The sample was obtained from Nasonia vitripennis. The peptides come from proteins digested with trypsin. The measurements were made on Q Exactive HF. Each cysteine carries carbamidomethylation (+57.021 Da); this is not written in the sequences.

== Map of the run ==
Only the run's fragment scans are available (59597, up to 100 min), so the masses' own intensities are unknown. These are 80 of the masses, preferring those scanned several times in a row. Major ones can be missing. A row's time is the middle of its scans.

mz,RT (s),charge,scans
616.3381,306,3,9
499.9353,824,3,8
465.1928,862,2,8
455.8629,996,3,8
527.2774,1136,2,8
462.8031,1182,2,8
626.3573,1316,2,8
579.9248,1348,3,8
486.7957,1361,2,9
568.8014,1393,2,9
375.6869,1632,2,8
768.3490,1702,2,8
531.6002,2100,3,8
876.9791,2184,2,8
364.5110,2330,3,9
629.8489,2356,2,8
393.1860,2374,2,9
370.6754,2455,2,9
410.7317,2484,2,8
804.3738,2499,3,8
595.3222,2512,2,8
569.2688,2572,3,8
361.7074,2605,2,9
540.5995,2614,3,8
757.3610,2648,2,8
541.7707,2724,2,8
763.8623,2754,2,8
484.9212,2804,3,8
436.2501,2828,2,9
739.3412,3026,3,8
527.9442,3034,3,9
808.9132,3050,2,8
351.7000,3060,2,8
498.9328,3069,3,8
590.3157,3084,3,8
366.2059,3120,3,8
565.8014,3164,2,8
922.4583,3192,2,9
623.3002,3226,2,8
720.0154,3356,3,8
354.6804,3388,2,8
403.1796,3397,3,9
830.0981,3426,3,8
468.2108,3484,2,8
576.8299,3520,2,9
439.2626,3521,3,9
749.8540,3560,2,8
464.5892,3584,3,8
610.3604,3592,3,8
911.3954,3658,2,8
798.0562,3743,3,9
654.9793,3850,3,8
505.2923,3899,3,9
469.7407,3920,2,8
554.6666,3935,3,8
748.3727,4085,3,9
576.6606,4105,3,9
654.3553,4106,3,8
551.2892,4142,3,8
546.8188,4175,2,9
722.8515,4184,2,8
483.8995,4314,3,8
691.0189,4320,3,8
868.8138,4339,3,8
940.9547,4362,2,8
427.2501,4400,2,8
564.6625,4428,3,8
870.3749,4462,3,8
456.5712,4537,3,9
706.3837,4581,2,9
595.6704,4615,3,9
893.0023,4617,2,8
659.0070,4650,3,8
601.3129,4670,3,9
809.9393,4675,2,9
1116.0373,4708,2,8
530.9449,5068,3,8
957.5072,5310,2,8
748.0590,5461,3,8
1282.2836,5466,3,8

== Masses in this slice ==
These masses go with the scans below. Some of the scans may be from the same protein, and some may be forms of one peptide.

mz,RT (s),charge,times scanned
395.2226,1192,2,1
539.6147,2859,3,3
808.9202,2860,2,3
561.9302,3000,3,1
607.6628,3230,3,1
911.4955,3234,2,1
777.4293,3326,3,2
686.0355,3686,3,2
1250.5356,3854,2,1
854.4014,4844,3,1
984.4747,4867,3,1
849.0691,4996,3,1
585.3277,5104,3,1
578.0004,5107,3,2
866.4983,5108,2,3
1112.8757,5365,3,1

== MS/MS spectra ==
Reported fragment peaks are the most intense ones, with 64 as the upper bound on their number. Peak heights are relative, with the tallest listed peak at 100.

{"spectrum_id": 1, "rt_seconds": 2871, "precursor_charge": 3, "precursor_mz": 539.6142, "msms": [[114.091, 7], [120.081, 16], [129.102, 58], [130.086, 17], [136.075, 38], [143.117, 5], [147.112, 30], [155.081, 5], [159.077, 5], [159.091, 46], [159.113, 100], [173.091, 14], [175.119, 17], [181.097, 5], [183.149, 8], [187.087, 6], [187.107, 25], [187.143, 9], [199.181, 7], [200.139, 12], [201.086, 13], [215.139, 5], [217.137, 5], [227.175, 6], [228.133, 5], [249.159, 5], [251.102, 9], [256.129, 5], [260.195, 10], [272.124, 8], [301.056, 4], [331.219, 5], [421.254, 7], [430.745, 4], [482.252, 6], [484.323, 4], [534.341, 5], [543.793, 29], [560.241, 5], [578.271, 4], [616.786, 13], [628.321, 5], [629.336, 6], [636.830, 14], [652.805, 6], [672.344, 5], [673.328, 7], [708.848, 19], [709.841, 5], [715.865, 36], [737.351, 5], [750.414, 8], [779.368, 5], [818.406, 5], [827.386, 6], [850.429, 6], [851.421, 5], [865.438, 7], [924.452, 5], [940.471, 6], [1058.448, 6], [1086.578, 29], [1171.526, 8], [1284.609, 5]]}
Shortlist:
1. SVSAWPESRDEIIK: 99%
Labelled peaks: 129.102 -> y1-18, 130.086 -> y1-17, 147.112 -> y1, 159.077 -> internal SA, 159.091 -> W immonium, 159.113 -> a2, 187.107 -> b2, 187.143 -> y3^2+, 199.181 -> internal II-28, 227.175 -> internal II, 256.129 -> b3-18, 260.195 -> y2, 430.745 -> y7^2+, 543.793 -> y9^2+, 636.830 -> y10^2+, 672.344 -> y11^2+, 715.865 -> y12^2+, 1086.578 -> y9

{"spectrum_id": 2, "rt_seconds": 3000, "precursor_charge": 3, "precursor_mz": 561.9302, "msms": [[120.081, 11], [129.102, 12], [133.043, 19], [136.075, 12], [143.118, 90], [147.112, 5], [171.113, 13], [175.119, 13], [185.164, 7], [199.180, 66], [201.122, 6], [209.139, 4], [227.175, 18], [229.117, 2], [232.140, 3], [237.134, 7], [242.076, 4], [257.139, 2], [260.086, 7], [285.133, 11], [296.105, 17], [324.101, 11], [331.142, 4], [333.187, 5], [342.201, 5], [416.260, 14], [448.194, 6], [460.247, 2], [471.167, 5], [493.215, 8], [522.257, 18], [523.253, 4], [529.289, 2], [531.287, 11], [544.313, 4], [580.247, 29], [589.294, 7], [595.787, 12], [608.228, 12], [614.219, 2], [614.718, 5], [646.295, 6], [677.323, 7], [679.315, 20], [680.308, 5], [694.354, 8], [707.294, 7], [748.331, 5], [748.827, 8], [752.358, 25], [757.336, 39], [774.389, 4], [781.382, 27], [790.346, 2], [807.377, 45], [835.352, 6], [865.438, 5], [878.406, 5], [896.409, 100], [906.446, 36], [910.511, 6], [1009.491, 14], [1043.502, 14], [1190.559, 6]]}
Shortlist:
1. GICYFHVQVSCASR: 99%
Labelled peaks: 120.081 -> F immonium, 133.043 -> C(cam) immonium, 136.075 -> Y immonium, 143.118 -> a2, 171.113 -> b2, 175.119 -> y1, 209.139 -> internal HV-28, 237.134 -> internal HV, 257.139 -> internal FH-28, 285.133 -> internal FH, 296.105 -> internal CY-28, 324.101 -> internal CY, 331.142 -> b3, 333.187 -> y3, 448.194 -> internal YFH, 471.167 -> internal CYF, 493.215 -> y4, 522.257 -> y9^2+, 580.247 -> y5, 595.787 -> y10^2+, 608.228 -> internal CYFH, 677.323 -> y11^2+, 679.315 -> y6, 748.331 -> y12-18^2+, 748.827 -> y12-17^2+, 757.336 -> y12^2+, 790.346 -> y7-17, 807.377 -> y7, 906.446 -> y8, 1043.502 -> y9, 1190.559 -> y10

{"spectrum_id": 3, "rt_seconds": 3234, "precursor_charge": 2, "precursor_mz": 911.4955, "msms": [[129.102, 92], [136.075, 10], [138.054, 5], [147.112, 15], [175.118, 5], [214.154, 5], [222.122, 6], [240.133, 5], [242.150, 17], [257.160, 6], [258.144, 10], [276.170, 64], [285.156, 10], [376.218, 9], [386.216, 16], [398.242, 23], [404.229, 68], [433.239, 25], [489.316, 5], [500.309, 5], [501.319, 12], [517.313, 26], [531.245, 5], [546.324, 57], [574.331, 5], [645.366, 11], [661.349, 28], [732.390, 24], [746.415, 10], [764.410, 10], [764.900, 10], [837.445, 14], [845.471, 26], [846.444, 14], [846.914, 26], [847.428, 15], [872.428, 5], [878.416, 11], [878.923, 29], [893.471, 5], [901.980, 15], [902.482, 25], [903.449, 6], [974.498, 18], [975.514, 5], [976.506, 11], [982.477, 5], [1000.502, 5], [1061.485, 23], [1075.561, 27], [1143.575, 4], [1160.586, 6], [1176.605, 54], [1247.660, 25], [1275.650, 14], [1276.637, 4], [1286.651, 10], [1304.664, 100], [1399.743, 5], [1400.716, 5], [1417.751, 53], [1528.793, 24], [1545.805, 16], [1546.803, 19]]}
Shortlist:
1. FKQLGATTELADLGTQK selected as M+1: 99%
Labelled peaks: 129.102 -> y1-18, 147.112 -> y1, 214.154 -> internal QL-28, 242.150 -> internal QL, 257.160 -> y2-18, 258.144 -> y2-17, 276.170 -> b2, 376.218 -> y3, 386.216 -> b3-18, 404.229 -> b3, 433.239 -> y4, 489.316 -> a4, 517.313 -> b4, 546.324 -> y5, 574.331 -> b5, 645.366 -> b6, 661.349 -> y6, 732.390 -> y7, 746.415 -> b7, 764.410 -> y15-18^2+, 764.900 -> b15-18^2+, 837.445 -> y16^2+, 845.471 -> y8, 901.980 -> prec-18^2+, 902.482 -> prec-17^2+, 974.498 -> y9, 976.506 -> b9, 1075.561 -> y10, 1176.605 -> y11, 1247.660 -> y12, 1275.650 -> b12, 1286.651 -> y13-18, 1304.664 -> y13, 1399.743 -> y14-18, 1400.716 -> y14-17, 1417.751 -> y14, 1528.793 -> b15-18, 1545.805 -> y15, 1546.803 -> b15

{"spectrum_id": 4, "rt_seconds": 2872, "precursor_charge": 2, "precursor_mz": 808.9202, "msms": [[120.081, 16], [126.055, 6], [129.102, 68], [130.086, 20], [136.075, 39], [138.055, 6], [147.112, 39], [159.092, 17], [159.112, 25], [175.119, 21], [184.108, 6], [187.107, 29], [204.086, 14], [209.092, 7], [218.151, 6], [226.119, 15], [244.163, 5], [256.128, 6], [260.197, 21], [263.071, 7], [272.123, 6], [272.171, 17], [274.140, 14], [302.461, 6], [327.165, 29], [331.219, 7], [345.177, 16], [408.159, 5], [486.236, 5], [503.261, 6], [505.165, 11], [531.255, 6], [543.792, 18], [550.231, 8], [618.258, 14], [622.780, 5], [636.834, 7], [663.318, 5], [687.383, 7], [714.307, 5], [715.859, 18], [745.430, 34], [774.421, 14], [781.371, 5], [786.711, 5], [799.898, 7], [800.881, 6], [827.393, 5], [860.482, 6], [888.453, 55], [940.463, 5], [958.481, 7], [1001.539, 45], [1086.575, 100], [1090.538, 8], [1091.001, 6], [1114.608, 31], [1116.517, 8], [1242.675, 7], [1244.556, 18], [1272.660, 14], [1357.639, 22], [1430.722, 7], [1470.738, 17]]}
The same neutral mass as scan 1, in a different charge state and at about the same time. The peaks in common include that scan's b2, y1, y2, y9, y9^2+, y10^2+ and y12^2+.
Shortlist:
1. SVSAWPESRDEIIK: 99%
Labelled peaks: 129.102 -> y1-18, 130.086 -> y1-17, 147.112 -> y1, 159.092 -> W immonium, 159.112 -> a2, 187.107 -> b2, 256.128 -> b3-18, 260.197 -> y2, 274.140 -> b3, 327.165 -> b4-18, 345.177 -> b4, 503.261 -> a5, 531.255 -> b5, 543.792 -> y9^2+, 622.780 -> b11^2+, 636.834 -> y10^2+, 714.307 -> internal PESRDE, 715.859 -> y12^2+, 860.482 -> y7, 1086.575 -> y9, 1244.556 -> b11, 1272.660 -> y10, 1357.639 -> b12, 1430.722 -> y12, 1470.738 -> b13

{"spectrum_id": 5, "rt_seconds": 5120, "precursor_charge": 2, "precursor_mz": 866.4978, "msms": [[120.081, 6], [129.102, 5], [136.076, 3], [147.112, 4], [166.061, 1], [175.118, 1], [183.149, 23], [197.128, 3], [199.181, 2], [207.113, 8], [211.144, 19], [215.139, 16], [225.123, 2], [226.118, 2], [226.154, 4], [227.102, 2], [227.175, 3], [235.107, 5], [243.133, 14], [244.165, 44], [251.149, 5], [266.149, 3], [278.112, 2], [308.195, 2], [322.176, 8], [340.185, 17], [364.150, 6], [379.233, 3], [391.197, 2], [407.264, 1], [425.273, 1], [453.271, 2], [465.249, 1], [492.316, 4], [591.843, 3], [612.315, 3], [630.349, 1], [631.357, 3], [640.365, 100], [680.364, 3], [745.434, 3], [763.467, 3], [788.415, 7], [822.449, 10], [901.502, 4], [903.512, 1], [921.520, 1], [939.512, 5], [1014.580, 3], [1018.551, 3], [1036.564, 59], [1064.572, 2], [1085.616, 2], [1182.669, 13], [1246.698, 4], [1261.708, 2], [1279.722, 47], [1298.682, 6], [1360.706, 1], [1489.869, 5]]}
Shortlist:
1. EIPLPPALLGTLGTDPK: 99%
Labelled peaks: 129.102 -> y1-18, 147.112 -> y1, 183.149 -> internal IP-28, 199.181 -> internal LL-28, 211.144 -> internal IP, 215.139 -> a2, 225.123 -> b2-18, 226.154 -> y2-18, 227.175 -> internal LL, 243.133 -> b2, 244.165 -> y2, 266.149 -> internal PPA, 308.195 -> internal PLP, 322.176 -> b3-18, 340.185 -> b3, 379.233 -> internal LPPA, 425.273 -> a4, 453.271 -> b4, 492.316 -> internal PPALL, 591.843 -> y12^2+, 630.349 -> y6, 631.357 -> y13-18^2+, 640.365 -> y13^2+, 745.434 -> y15^2+, 788.415 -> y8, 901.502 -> y9, 1014.580 -> y10, 1085.616 -> y11, 1182.669 -> y12, 1261.708 -> y13-18, 1279.722 -> y13, 1489.869 -> y15

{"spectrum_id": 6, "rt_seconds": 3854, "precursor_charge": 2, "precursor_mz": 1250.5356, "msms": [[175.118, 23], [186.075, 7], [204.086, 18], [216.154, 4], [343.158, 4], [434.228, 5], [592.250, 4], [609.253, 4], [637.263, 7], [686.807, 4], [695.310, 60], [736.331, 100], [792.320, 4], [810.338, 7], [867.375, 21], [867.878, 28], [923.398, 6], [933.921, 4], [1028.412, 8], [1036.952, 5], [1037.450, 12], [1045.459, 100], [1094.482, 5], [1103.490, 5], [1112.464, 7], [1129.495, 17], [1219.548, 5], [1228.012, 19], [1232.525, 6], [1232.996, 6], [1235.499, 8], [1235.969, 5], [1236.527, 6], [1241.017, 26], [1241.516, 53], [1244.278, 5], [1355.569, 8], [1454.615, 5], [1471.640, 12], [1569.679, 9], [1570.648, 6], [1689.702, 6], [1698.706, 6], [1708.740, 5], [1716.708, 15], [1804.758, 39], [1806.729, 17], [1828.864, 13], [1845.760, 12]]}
Shortlist:
1. MYDNIEFDVNEYRDTCGTTR selected as M+1: 99%
Labelled peaks: 175.118 -> y1, 343.158 -> internal DNI, 434.228 -> y4, 637.263 -> b5, 686.807 -> y11^2+, 695.310 -> y6, 736.331 -> y12^2+, 792.320 -> y7-18, 810.338 -> y7, 867.375 -> y14^2+, 867.878 -> y14^2+ 13C, 923.398 -> y15-17^2+, 1028.412 -> b8, 1036.952 -> y17-17^2+, 1037.450 -> y17-17^2+ 13C, 1045.459 -> y17^2+, 1094.482 -> y18-17^2+, 1112.464 -> b18^2+, 1129.495 -> y9, 1241.017 -> prec-18^2+, 1241.516 -> b10, 1355.569 -> y11-17, 1454.615 -> y12-17, 1471.640 -> y12, 1569.679 -> y13-17, 1689.702 -> b13, 1716.708 -> y14-17, 1804.758 -> b14, 1845.760 -> y15-17

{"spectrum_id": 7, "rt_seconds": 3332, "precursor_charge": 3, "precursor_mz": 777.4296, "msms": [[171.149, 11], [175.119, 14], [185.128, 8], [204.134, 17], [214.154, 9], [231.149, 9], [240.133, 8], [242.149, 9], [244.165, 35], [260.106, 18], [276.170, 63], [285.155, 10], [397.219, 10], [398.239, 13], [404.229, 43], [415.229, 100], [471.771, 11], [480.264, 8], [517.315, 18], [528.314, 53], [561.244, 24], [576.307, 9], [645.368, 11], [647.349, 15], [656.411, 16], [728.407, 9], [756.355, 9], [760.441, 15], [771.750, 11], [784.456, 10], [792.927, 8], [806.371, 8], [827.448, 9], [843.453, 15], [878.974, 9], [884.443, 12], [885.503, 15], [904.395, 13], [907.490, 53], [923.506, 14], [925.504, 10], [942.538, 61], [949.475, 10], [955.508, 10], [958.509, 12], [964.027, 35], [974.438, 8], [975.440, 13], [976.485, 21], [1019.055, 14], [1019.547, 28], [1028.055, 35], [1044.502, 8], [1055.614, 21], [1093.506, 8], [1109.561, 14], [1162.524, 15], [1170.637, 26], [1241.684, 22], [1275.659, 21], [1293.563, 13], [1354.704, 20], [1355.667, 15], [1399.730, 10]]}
Shortlist:
1. FKQLGATTELADLGTQKLPNGK: 99%
Labelled peaks: 185.128 -> internal LA, 204.134 -> y2, 214.154 -> internal QL-28, 242.149 -> internal QL, 276.170 -> b2, 397.219 -> y4-18, 404.229 -> b3, 415.229 -> y4, 471.771 -> y9^2+, 517.315 -> b4, 528.314 -> y5, 645.368 -> b6, 656.411 -> y6, 728.407 -> b7-18, 771.750 -> prec-17^3+, 784.456 -> y7, 792.927 -> y15^2+, 843.453 -> y16^2+, 878.974 -> y17^2+, 885.503 -> y8, 907.490 -> y18^2+, 925.504 -> y9-17, 942.538 -> y9, 955.508 -> y19-17^2+, 958.509 -> b9-18, 964.027 -> y19^2+, 1019.055 -> y20-18^2+, 1019.547 -> y20-17^2+, 1028.055 -> y20^2+, 1055.614 -> y10, 1170.637 -> y11, 1241.684 -> y12, 1275.659 -> b12

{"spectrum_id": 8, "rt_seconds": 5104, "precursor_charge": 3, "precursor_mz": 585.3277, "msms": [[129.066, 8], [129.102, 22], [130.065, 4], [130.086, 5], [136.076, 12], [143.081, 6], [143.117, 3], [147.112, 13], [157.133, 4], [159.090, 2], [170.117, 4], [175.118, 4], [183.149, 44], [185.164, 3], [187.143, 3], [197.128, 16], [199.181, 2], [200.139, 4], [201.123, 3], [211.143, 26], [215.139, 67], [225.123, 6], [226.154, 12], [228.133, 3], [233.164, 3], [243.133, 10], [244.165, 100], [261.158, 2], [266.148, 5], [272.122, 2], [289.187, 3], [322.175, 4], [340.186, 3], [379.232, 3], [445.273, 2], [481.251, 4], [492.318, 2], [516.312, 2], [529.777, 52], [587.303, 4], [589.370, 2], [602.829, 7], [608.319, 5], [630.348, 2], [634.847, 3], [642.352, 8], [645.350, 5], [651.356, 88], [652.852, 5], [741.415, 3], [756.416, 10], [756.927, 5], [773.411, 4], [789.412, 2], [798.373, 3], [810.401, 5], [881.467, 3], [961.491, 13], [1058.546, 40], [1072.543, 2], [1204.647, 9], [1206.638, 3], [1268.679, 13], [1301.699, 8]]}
Shortlist:
1. EIPLPPALLGTLGTDPK with a sodium ion in place of a proton (+21.982 Da); the site is not settled: 40%
Labelled peaks: 129.102 -> y1-18, 130.086 -> y1-17, 147.112 -> y1, 183.149 -> internal IP-28, 211.143 -> internal IP, 215.139 -> a2, 225.123 -> b2-18, 226.154 -> y2-18, 243.133 -> b2, 244.165 -> y2, 266.148 -> internal PPA, 322.175 -> b3-18, 340.186 -> b3, 379.232 -> internal LPPA, 492.318 -> internal PPALL, 589.370 -> internal PLPPAL, 602.829 -> y12^2+, 642.352 -> y13-18^2+, 651.356 -> y13^2+, 756.416 -> y15^2+, 810.401 -> y8, 1204.647 -> y12, 1301.699 -> y13

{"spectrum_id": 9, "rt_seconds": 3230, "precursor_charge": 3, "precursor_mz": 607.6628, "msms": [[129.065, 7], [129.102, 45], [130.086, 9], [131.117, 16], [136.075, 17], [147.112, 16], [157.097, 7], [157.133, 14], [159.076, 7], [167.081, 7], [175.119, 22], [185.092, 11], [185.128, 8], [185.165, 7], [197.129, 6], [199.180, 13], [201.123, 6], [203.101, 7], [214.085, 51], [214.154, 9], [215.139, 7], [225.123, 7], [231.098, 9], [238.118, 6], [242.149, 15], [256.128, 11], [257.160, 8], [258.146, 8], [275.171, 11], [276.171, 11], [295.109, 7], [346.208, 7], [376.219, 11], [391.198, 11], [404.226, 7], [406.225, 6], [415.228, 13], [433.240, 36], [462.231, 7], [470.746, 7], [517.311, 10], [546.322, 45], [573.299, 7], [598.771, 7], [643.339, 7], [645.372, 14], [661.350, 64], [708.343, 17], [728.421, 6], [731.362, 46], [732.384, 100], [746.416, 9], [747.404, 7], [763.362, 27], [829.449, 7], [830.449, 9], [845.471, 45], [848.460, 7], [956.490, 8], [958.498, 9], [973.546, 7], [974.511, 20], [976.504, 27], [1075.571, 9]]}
Compared with scan 7, the neutral mass is about 509.30 Da lighter. Recurring here: that scan's b2, b3, b4 and b6. Moved by the same mass: that scan's y6 to 147.112 (y1 here), y9 to 433.240 (y4 here), y10 to 546.322 (y5 here), y11 to 661.350 (y6 here), y12 to 732.384 (y7 here).
Shortlist:
1. FKQLGATTELADLGTQK: 99%
Labelled peaks: 129.065 -> internal GA, 129.102 -> y1-18, 130.086 -> y1-17, 147.112 -> y1, 157.133 -> internal LA-28, 159.076 -> internal GT, 185.092 -> internal TT-18, 185.128 -> internal LA, 203.101 -> internal TT, 214.154 -> internal QL-28, 231.098 -> internal TE, 242.149 -> internal QL, 257.160 -> y2-18, 258.146 -> y2-17, 275.171 -> y2, 276.171 -> b2, 376.219 -> y3, 404.226 -> b3, 415.228 -> y4-18, 433.240 -> y4, 517.311 -> b4, 546.322 -> y5, 643.339 -> y6-18, 645.372 -> b6, 661.350 -> y6, 732.384 -> y7, 746.416 -> b7, 829.449 -> b8-18, 845.471 -> y8, 958.498 -> b9-18, 974.511 -> y9, 976.504 -> b9, 1075.571 -> y10

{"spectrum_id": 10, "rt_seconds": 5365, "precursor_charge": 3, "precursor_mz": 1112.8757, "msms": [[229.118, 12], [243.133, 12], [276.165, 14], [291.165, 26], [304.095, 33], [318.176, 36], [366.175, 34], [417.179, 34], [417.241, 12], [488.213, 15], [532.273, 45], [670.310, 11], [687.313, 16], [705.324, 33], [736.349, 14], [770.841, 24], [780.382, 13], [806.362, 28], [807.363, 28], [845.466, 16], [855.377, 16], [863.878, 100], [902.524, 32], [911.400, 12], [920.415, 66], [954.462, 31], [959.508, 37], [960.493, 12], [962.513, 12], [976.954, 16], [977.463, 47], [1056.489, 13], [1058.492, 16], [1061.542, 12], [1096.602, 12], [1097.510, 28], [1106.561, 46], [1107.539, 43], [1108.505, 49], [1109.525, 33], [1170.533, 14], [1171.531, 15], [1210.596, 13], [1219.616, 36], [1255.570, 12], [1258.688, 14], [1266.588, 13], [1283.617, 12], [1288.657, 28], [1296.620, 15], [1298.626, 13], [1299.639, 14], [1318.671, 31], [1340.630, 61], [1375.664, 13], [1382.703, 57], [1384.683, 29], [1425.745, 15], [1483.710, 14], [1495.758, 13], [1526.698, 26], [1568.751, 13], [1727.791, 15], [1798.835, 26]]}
Shortlist:
1. DLHSGTFGGTVHEAMADLIYLM[Oxidation]NTLVDVNGK selected as M+2: 99%
Labelled peaks: 229.118 -> b2, 318.176 -> y3, 366.175 -> b3, 417.241 -> y4, 532.273 -> y5, 705.324 -> b14^2+, 770.841 -> b15^2+, 806.362 -> b16^2+, 845.466 -> y8, 863.878 -> b17^2+, 911.400 -> b18-18^2+, 920.415 -> b18^2+, 959.508 -> y9, 976.954 -> b19^2+, 977.463 -> b19^2+ 13C, 1058.492 -> b20^2+, 1106.561 -> y10, 1219.616 -> y11, 1382.703 -> y12, 1495.758 -> y13

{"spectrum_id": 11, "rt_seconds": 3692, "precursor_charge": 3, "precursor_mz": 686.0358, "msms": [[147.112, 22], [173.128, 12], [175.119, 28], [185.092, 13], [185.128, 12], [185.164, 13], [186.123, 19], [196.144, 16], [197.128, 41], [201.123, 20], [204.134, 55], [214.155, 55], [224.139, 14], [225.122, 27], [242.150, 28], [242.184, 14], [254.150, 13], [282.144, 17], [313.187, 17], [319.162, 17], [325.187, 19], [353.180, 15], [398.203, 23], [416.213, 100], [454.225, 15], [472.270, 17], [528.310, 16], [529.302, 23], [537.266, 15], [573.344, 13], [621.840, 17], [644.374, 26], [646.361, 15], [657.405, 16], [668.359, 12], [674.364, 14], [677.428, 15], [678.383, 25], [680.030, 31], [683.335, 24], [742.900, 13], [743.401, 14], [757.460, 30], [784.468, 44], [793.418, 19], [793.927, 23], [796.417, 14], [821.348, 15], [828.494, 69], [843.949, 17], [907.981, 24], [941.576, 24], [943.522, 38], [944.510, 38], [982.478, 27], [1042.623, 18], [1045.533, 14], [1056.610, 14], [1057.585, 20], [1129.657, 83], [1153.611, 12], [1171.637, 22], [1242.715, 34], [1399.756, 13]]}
Shortlist:
1. QLGATTELADLGTQKLPN[Deamidated]GK: 99%
Labelled peaks: 147.112 -> y1, 185.128 -> internal LA, 186.123 -> y2-18, 204.134 -> y2, 214.155 -> a2, 224.139 -> b2-18, 225.122 -> b2-17, 242.150 -> b2, 282.144 -> b3-17, 319.162 -> y3, 353.180 -> b4-17, 398.203 -> y4-18, 416.213 -> y4, 454.225 -> b5-17, 472.270 -> y9^2+, 529.302 -> y5, 621.840 -> y12^2+, 657.405 -> y6, 678.383 -> y13^2+, 680.030 -> prec-18^3+, 683.335 -> b7-18, 742.900 -> y14^2+, 743.401 -> y14^2+ 13C, 793.418 -> y15^2+, 796.417 -> b8-18, 843.949 -> y16^2+, 907.981 -> y18^2+, 943.522 -> y9, 982.478 -> b10-18, 1056.610 -> y10, 1153.611 -> y11-18, 1171.637 -> y11

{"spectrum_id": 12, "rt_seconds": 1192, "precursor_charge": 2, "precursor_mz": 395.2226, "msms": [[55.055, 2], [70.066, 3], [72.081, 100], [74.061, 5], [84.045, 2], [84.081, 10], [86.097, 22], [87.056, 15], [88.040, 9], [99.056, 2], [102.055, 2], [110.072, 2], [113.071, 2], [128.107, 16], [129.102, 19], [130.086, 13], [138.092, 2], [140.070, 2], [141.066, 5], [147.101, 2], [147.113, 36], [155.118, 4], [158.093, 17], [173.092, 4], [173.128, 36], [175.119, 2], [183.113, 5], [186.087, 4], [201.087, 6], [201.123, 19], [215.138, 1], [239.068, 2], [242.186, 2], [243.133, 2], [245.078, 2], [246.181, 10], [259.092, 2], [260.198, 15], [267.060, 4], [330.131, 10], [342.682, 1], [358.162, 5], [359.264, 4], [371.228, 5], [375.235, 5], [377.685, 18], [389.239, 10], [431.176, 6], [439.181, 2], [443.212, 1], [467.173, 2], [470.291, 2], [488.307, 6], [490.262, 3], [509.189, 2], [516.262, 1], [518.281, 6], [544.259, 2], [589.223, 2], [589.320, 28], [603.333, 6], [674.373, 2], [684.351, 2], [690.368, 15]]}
Shortlist:
1. VTAEELK: 99%
Labelled peaks: 72.081 -> V immonium, 74.061 -> T immonium, 84.045 -> E-18 immonium, 84.081 -> K-17 immonium, 86.097 -> L/I immonium, 102.055 -> E immonium, 129.102 -> y1-18, 130.086 -> y1-17, 147.113 -> y1, 173.092 -> internal TA, 173.128 -> a2, 183.113 -> b2-18, 201.087 -> internal AE, 201.123 -> b2, 215.138 -> internal EL-28, 242.186 -> y2-18, 243.133 -> internal EL, 259.092 -> internal EE, 260.198 -> y2, 330.131 -> internal AEE, 371.228 -> y3-18, 389.239 -> y3, 431.176 -> internal TAEE, 443.212 -> internal AEEL, 518.281 -> y4, 589.320 -> y5, 690.368 -> y6

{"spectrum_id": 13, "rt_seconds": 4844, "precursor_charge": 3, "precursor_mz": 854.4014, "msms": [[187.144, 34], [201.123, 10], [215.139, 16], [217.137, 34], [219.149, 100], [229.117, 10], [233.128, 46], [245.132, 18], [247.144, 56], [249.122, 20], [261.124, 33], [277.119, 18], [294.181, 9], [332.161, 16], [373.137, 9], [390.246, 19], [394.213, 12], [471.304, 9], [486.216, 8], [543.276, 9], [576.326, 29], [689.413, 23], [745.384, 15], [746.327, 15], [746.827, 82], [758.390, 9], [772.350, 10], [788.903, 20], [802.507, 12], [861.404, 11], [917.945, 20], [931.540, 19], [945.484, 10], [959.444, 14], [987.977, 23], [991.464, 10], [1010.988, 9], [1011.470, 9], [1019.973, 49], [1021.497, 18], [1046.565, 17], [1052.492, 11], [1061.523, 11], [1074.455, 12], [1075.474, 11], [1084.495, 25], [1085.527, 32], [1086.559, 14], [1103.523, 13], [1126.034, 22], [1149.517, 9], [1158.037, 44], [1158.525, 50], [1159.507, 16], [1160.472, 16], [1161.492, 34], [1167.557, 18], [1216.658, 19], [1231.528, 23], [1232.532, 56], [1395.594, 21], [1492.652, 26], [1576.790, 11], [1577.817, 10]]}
Shortlist:
1. FVFEGM[Oxidation]EESGSEGLDELLWSRK: 99%
Labelled peaks: 219.149 -> a2, 247.144 -> b2, 390.246 -> y3, 394.213 -> b3, 576.326 -> y4, 689.413 -> y5, 745.384 -> y13^2+, 772.350 -> y20^3+, 788.903 -> y14^2+, 917.945 -> y16^2+, 931.540 -> y7, 987.977 -> y18-64^2+, 991.464 -> y17^2+, 1011.470 -> y18-17^2+, 1019.973 -> y18^2+, 1046.565 -> y8, 1052.492 -> y19-64^2+, 1084.495 -> y19^2+, 1126.034 -> y20-64^2+, 1149.517 -> y20-17^2+, 1158.037 -> y20^2+, 1216.658 -> y10, 1576.790 -> y14

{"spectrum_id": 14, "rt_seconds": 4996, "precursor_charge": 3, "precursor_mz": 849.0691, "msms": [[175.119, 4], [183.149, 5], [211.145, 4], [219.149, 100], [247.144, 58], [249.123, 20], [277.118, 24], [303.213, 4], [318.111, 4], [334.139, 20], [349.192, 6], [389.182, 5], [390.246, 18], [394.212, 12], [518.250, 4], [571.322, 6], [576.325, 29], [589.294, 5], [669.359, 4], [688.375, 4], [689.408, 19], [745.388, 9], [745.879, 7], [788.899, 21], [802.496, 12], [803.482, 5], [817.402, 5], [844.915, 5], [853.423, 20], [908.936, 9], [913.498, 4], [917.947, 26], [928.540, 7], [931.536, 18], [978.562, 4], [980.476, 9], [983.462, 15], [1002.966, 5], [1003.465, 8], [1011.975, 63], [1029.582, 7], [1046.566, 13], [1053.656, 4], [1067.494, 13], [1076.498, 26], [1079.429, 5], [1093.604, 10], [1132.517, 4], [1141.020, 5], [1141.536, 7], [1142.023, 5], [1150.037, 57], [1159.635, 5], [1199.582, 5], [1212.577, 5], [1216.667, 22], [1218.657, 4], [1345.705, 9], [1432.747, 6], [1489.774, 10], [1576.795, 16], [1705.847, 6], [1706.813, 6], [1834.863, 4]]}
Relative to scan 13, this peptide measures about 16.00 Da lighter. The peaks in common include scan 13's y5, y7, y8, y10, y13^2+, y14, y14^2+ and y16^2+. Shifted by that mass, divided by the ion's charge: that scan's y17^2+ to 983.462, y18^2+ to 1011.975, y19^2+ to 1076.498, y20^2+ to 1150.037.
Shortlist:
1. FVFEGMEESGSEGLDELLWSRK: 99%
Labelled peaks: 219.149 -> a2, 247.144 -> b2, 249.123 -> internal FE-28, 277.118 -> internal FE, 303.213 -> y2, 318.111 -> internal EGM, 334.139 -> internal FEG, 390.246 -> y3, 394.212 -> b3, 571.322 -> y9-18^2+, 576.325 -> y4, 689.408 -> y5, 745.388 -> y13^2+, 788.899 -> y14^2+, 802.496 -> y6, 844.915 -> y15-17^2+, 853.423 -> y15^2+, 908.936 -> y16-18^2+, 917.947 -> y16^2+, 931.536 -> y7, 983.462 -> y17^2+, 1002.966 -> y18-18^2+, 1003.465 -> y18-17^2+, 1011.975 -> y18^2+, 1046.566 -> y8, 1067.494 -> y19-18^2+, 1076.498 -> y19^2+, 1141.020 -> y20-18^2+, 1150.037 -> y20^2+, 1159.635 -> y9, 1199.582 -> y21^2+, 1216.667 -> y10, 1345.705 -> y11, 1432.747 -> y12, 1489.774 -> y13, 1576.795 -> y14, 1705.847 -> y15, 1834.863 -> y16

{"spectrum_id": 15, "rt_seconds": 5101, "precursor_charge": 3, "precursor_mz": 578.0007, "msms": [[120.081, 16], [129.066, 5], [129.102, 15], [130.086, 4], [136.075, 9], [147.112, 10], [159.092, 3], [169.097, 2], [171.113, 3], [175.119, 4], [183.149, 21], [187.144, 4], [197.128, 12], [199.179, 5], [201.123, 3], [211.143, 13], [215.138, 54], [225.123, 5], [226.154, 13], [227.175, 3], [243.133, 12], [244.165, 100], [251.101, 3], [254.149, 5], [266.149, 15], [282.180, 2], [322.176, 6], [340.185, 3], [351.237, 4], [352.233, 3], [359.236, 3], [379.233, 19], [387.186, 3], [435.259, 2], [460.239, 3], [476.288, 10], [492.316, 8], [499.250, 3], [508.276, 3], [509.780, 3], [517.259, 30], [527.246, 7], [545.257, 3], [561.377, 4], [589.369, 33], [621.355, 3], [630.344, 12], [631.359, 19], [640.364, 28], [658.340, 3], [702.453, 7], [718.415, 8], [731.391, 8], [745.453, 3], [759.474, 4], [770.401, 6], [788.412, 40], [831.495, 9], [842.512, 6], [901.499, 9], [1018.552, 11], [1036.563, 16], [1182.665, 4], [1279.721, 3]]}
The same neutral mass as scan 5, in a different charge state and at about the same time. The peaks in common include that scan's y1, y2, y6, y8, y9, y12, y13 and y13^2+.
Shortlist:
1. EIPLPPALLGTLGTDPK: 99%
Labelled peaks: 129.102 -> y1-18, 130.086 -> y1-17, 147.112 -> y1, 169.097 -> internal PA, 171.113 -> internal LG, 183.149 -> internal IP-28, 199.179 -> internal LL-28, 211.143 -> internal IP, 215.138 -> a2, 225.123 -> b2-18, 226.154 -> y2-18, 227.175 -> internal LL, 243.133 -> b2, 244.165 -> y2, 266.149 -> internal PPA, 282.180 -> internal PAL, 322.176 -> b3-18, 340.185 -> b3, 379.233 -> internal LPPA, 387.186 -> internal LGTD, 435.259 -> b4-18, 460.239 -> y4, 476.288 -> internal PLPPA, 492.316 -> internal PPALL, 499.250 -> y5-18, 517.259 -> y5, 589.369 -> internal PLPPAL, 630.344 -> y6, 631.359 -> y13-18^2+, 640.364 -> y13^2+, 718.415 -> b7, 731.391 -> y7, 770.401 -> y8-18, 788.412 -> y8, 831.495 -> b8, 901.499 -> y9, 1182.665 -> y12, 1279.721 -> y13

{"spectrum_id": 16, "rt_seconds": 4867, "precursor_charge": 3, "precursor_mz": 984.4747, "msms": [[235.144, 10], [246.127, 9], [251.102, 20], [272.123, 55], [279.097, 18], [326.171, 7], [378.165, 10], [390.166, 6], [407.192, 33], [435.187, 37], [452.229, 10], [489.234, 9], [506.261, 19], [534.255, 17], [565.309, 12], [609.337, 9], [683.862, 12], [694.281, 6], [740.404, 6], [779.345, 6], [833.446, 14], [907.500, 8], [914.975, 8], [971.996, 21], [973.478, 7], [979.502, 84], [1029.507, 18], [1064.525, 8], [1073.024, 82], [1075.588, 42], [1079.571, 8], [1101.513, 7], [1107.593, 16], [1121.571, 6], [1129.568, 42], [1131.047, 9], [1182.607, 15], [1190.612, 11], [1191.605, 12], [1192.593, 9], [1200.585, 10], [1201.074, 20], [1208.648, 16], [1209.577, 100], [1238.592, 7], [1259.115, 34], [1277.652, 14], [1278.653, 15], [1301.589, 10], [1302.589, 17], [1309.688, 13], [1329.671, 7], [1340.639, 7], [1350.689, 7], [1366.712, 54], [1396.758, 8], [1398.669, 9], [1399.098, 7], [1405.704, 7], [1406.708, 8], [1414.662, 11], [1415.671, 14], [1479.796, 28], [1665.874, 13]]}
Shortlist:
1. GVDYVCISDNYWLGTTKPCITYGLR: 99%
Labelled peaks: 251.102 -> internal DY-28, 272.123 -> b3, 279.097 -> internal DY, 378.165 -> internal VDY, 407.192 -> a4, 435.187 -> b4, 506.261 -> a5, 534.255 -> b5, 609.337 -> y5, 683.862 -> y12^2+, 694.281 -> b6, 740.404 -> y13^2+, 833.446 -> y14^2+, 914.975 -> y15^2+, 971.996 -> y16^2+, 979.502 -> y8, 1029.507 -> y17^2+, 1073.024 -> y18^2+, 1107.593 -> y9, 1129.568 -> y19^2+, 1191.605 -> y10-17, 1200.585 -> y20-18^2+, 1201.074 -> y20-17^2+, 1208.648 -> y10, 1209.577 -> y20^2+, 1259.115 -> y21^2+, 1309.688 -> y11, 1340.639 -> y22^2+, 1366.712 -> y12, 1479.796 -> y13, 1665.874 -> y14
Probable co-eluting peptide: DLM[Oxidation]LM[Oxidation]SHLQEAIQQSDPATQILYNR [z=3] - 489.234 -> b4, 565.309 -> y4, 907.500 -> y7, 1075.588 -> y9, 1190.612 -> y10, 1277.652 -> y11, 1301.589 -> b11, 1405.704 -> y12, 1414.662 -> b12

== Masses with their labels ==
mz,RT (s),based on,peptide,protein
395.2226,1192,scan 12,VTAEELK,Peptidase M20 dimerisation domain-containing protein (A0A7M7HCK2)
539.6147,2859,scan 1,SVSAWPESRDEIIK,Peptidase M20 dimerisation domain-containing protein (A0A7M7HCK2)
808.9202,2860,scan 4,SVSAWPESRDEIIK,Peptidase M20 dimerisation domain-containing protein (A0A7M7HCK2)
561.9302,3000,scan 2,GICYFHVQVSCASR,Peptidase M20 dimerisation domain-containing protein (A0A7M7HCK2)
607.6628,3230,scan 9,FKQLGATTELADLGTQK,Peptidase M20 dimerisation domain-containing protein (A0A7M7HCK2)
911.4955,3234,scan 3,FKQLGATTELADLGTQK selected as M+1,Peptidase M20 dimerisation domain-containing protein (A0A7M7HCK2)
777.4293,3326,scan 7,FKQLGATTELADLGTQKLPNGK,Peptidase M20 dimerisation domain-containing protein (A0A7M7HCK2)
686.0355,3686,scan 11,QLGATTELADLGTQKLPN[Deamidated]GK,Peptidase M20 dimerisation domain-containing protein (A0A7M7HCK2)
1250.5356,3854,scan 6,MYDNIEFDVNEYRDTCGTTR selected as M+1,Peptidase M20 dimerisation domain-containing protein (A0A7M7HCK2)
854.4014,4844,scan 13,FVFEGM[Oxidation]EESGSEGLDELLWSRK,Peptidase M20 dimerisation domain-containing protein (A0A7M7HCK2)
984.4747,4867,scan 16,GVDYVCISDNYWLGTTKPCITYGLR,Peptidase M20 dimerisation domain-containing protein (A0A7M7HCK2)
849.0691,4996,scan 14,FVFEGMEESGSEGLDELLWSRK,Peptidase M20 dimerisation domain-containing protein (A0A7M7HCK2)
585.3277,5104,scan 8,"EIPLPPALLGTLGTDPK and a sodium ion in place of a proton (+21.982 Da), position not fixed by the fragments (only a guess)","Peptidase M20 dimerisation domain-containing protein (A0A7M7HCK2), if the peptide is right"
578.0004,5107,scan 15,EIPLPPALLGTLGTDPK,Peptidase M20 dimerisation domain-containing protein (A0A7M7HCK2)
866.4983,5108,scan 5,EIPLPPALLGTLGTDPK,Peptidase M20 dimerisation domain-containing protein (A0A7M7HCK2)
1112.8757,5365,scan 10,DLHSGTFGGTVHEAMADLIYLM[Oxidation]NTLVDVNGK selected as M+2,Peptidase M20 dimerisation domain-containing protein (A0A7M7HCK2)

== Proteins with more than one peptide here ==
- Scans 1, 2, 3, 4, 5, 6, 7, 9, 10, 11, 12, 13, 14, 15 and 16: 11 peptides of Peptidase M20 dimerisation domain-containing protein (A0A7M7HCK2). These scans cover residues 33-46, 55-93, 163-184, 190-259 and 272-298 of its 477 residues. Scan 8 may belong here too.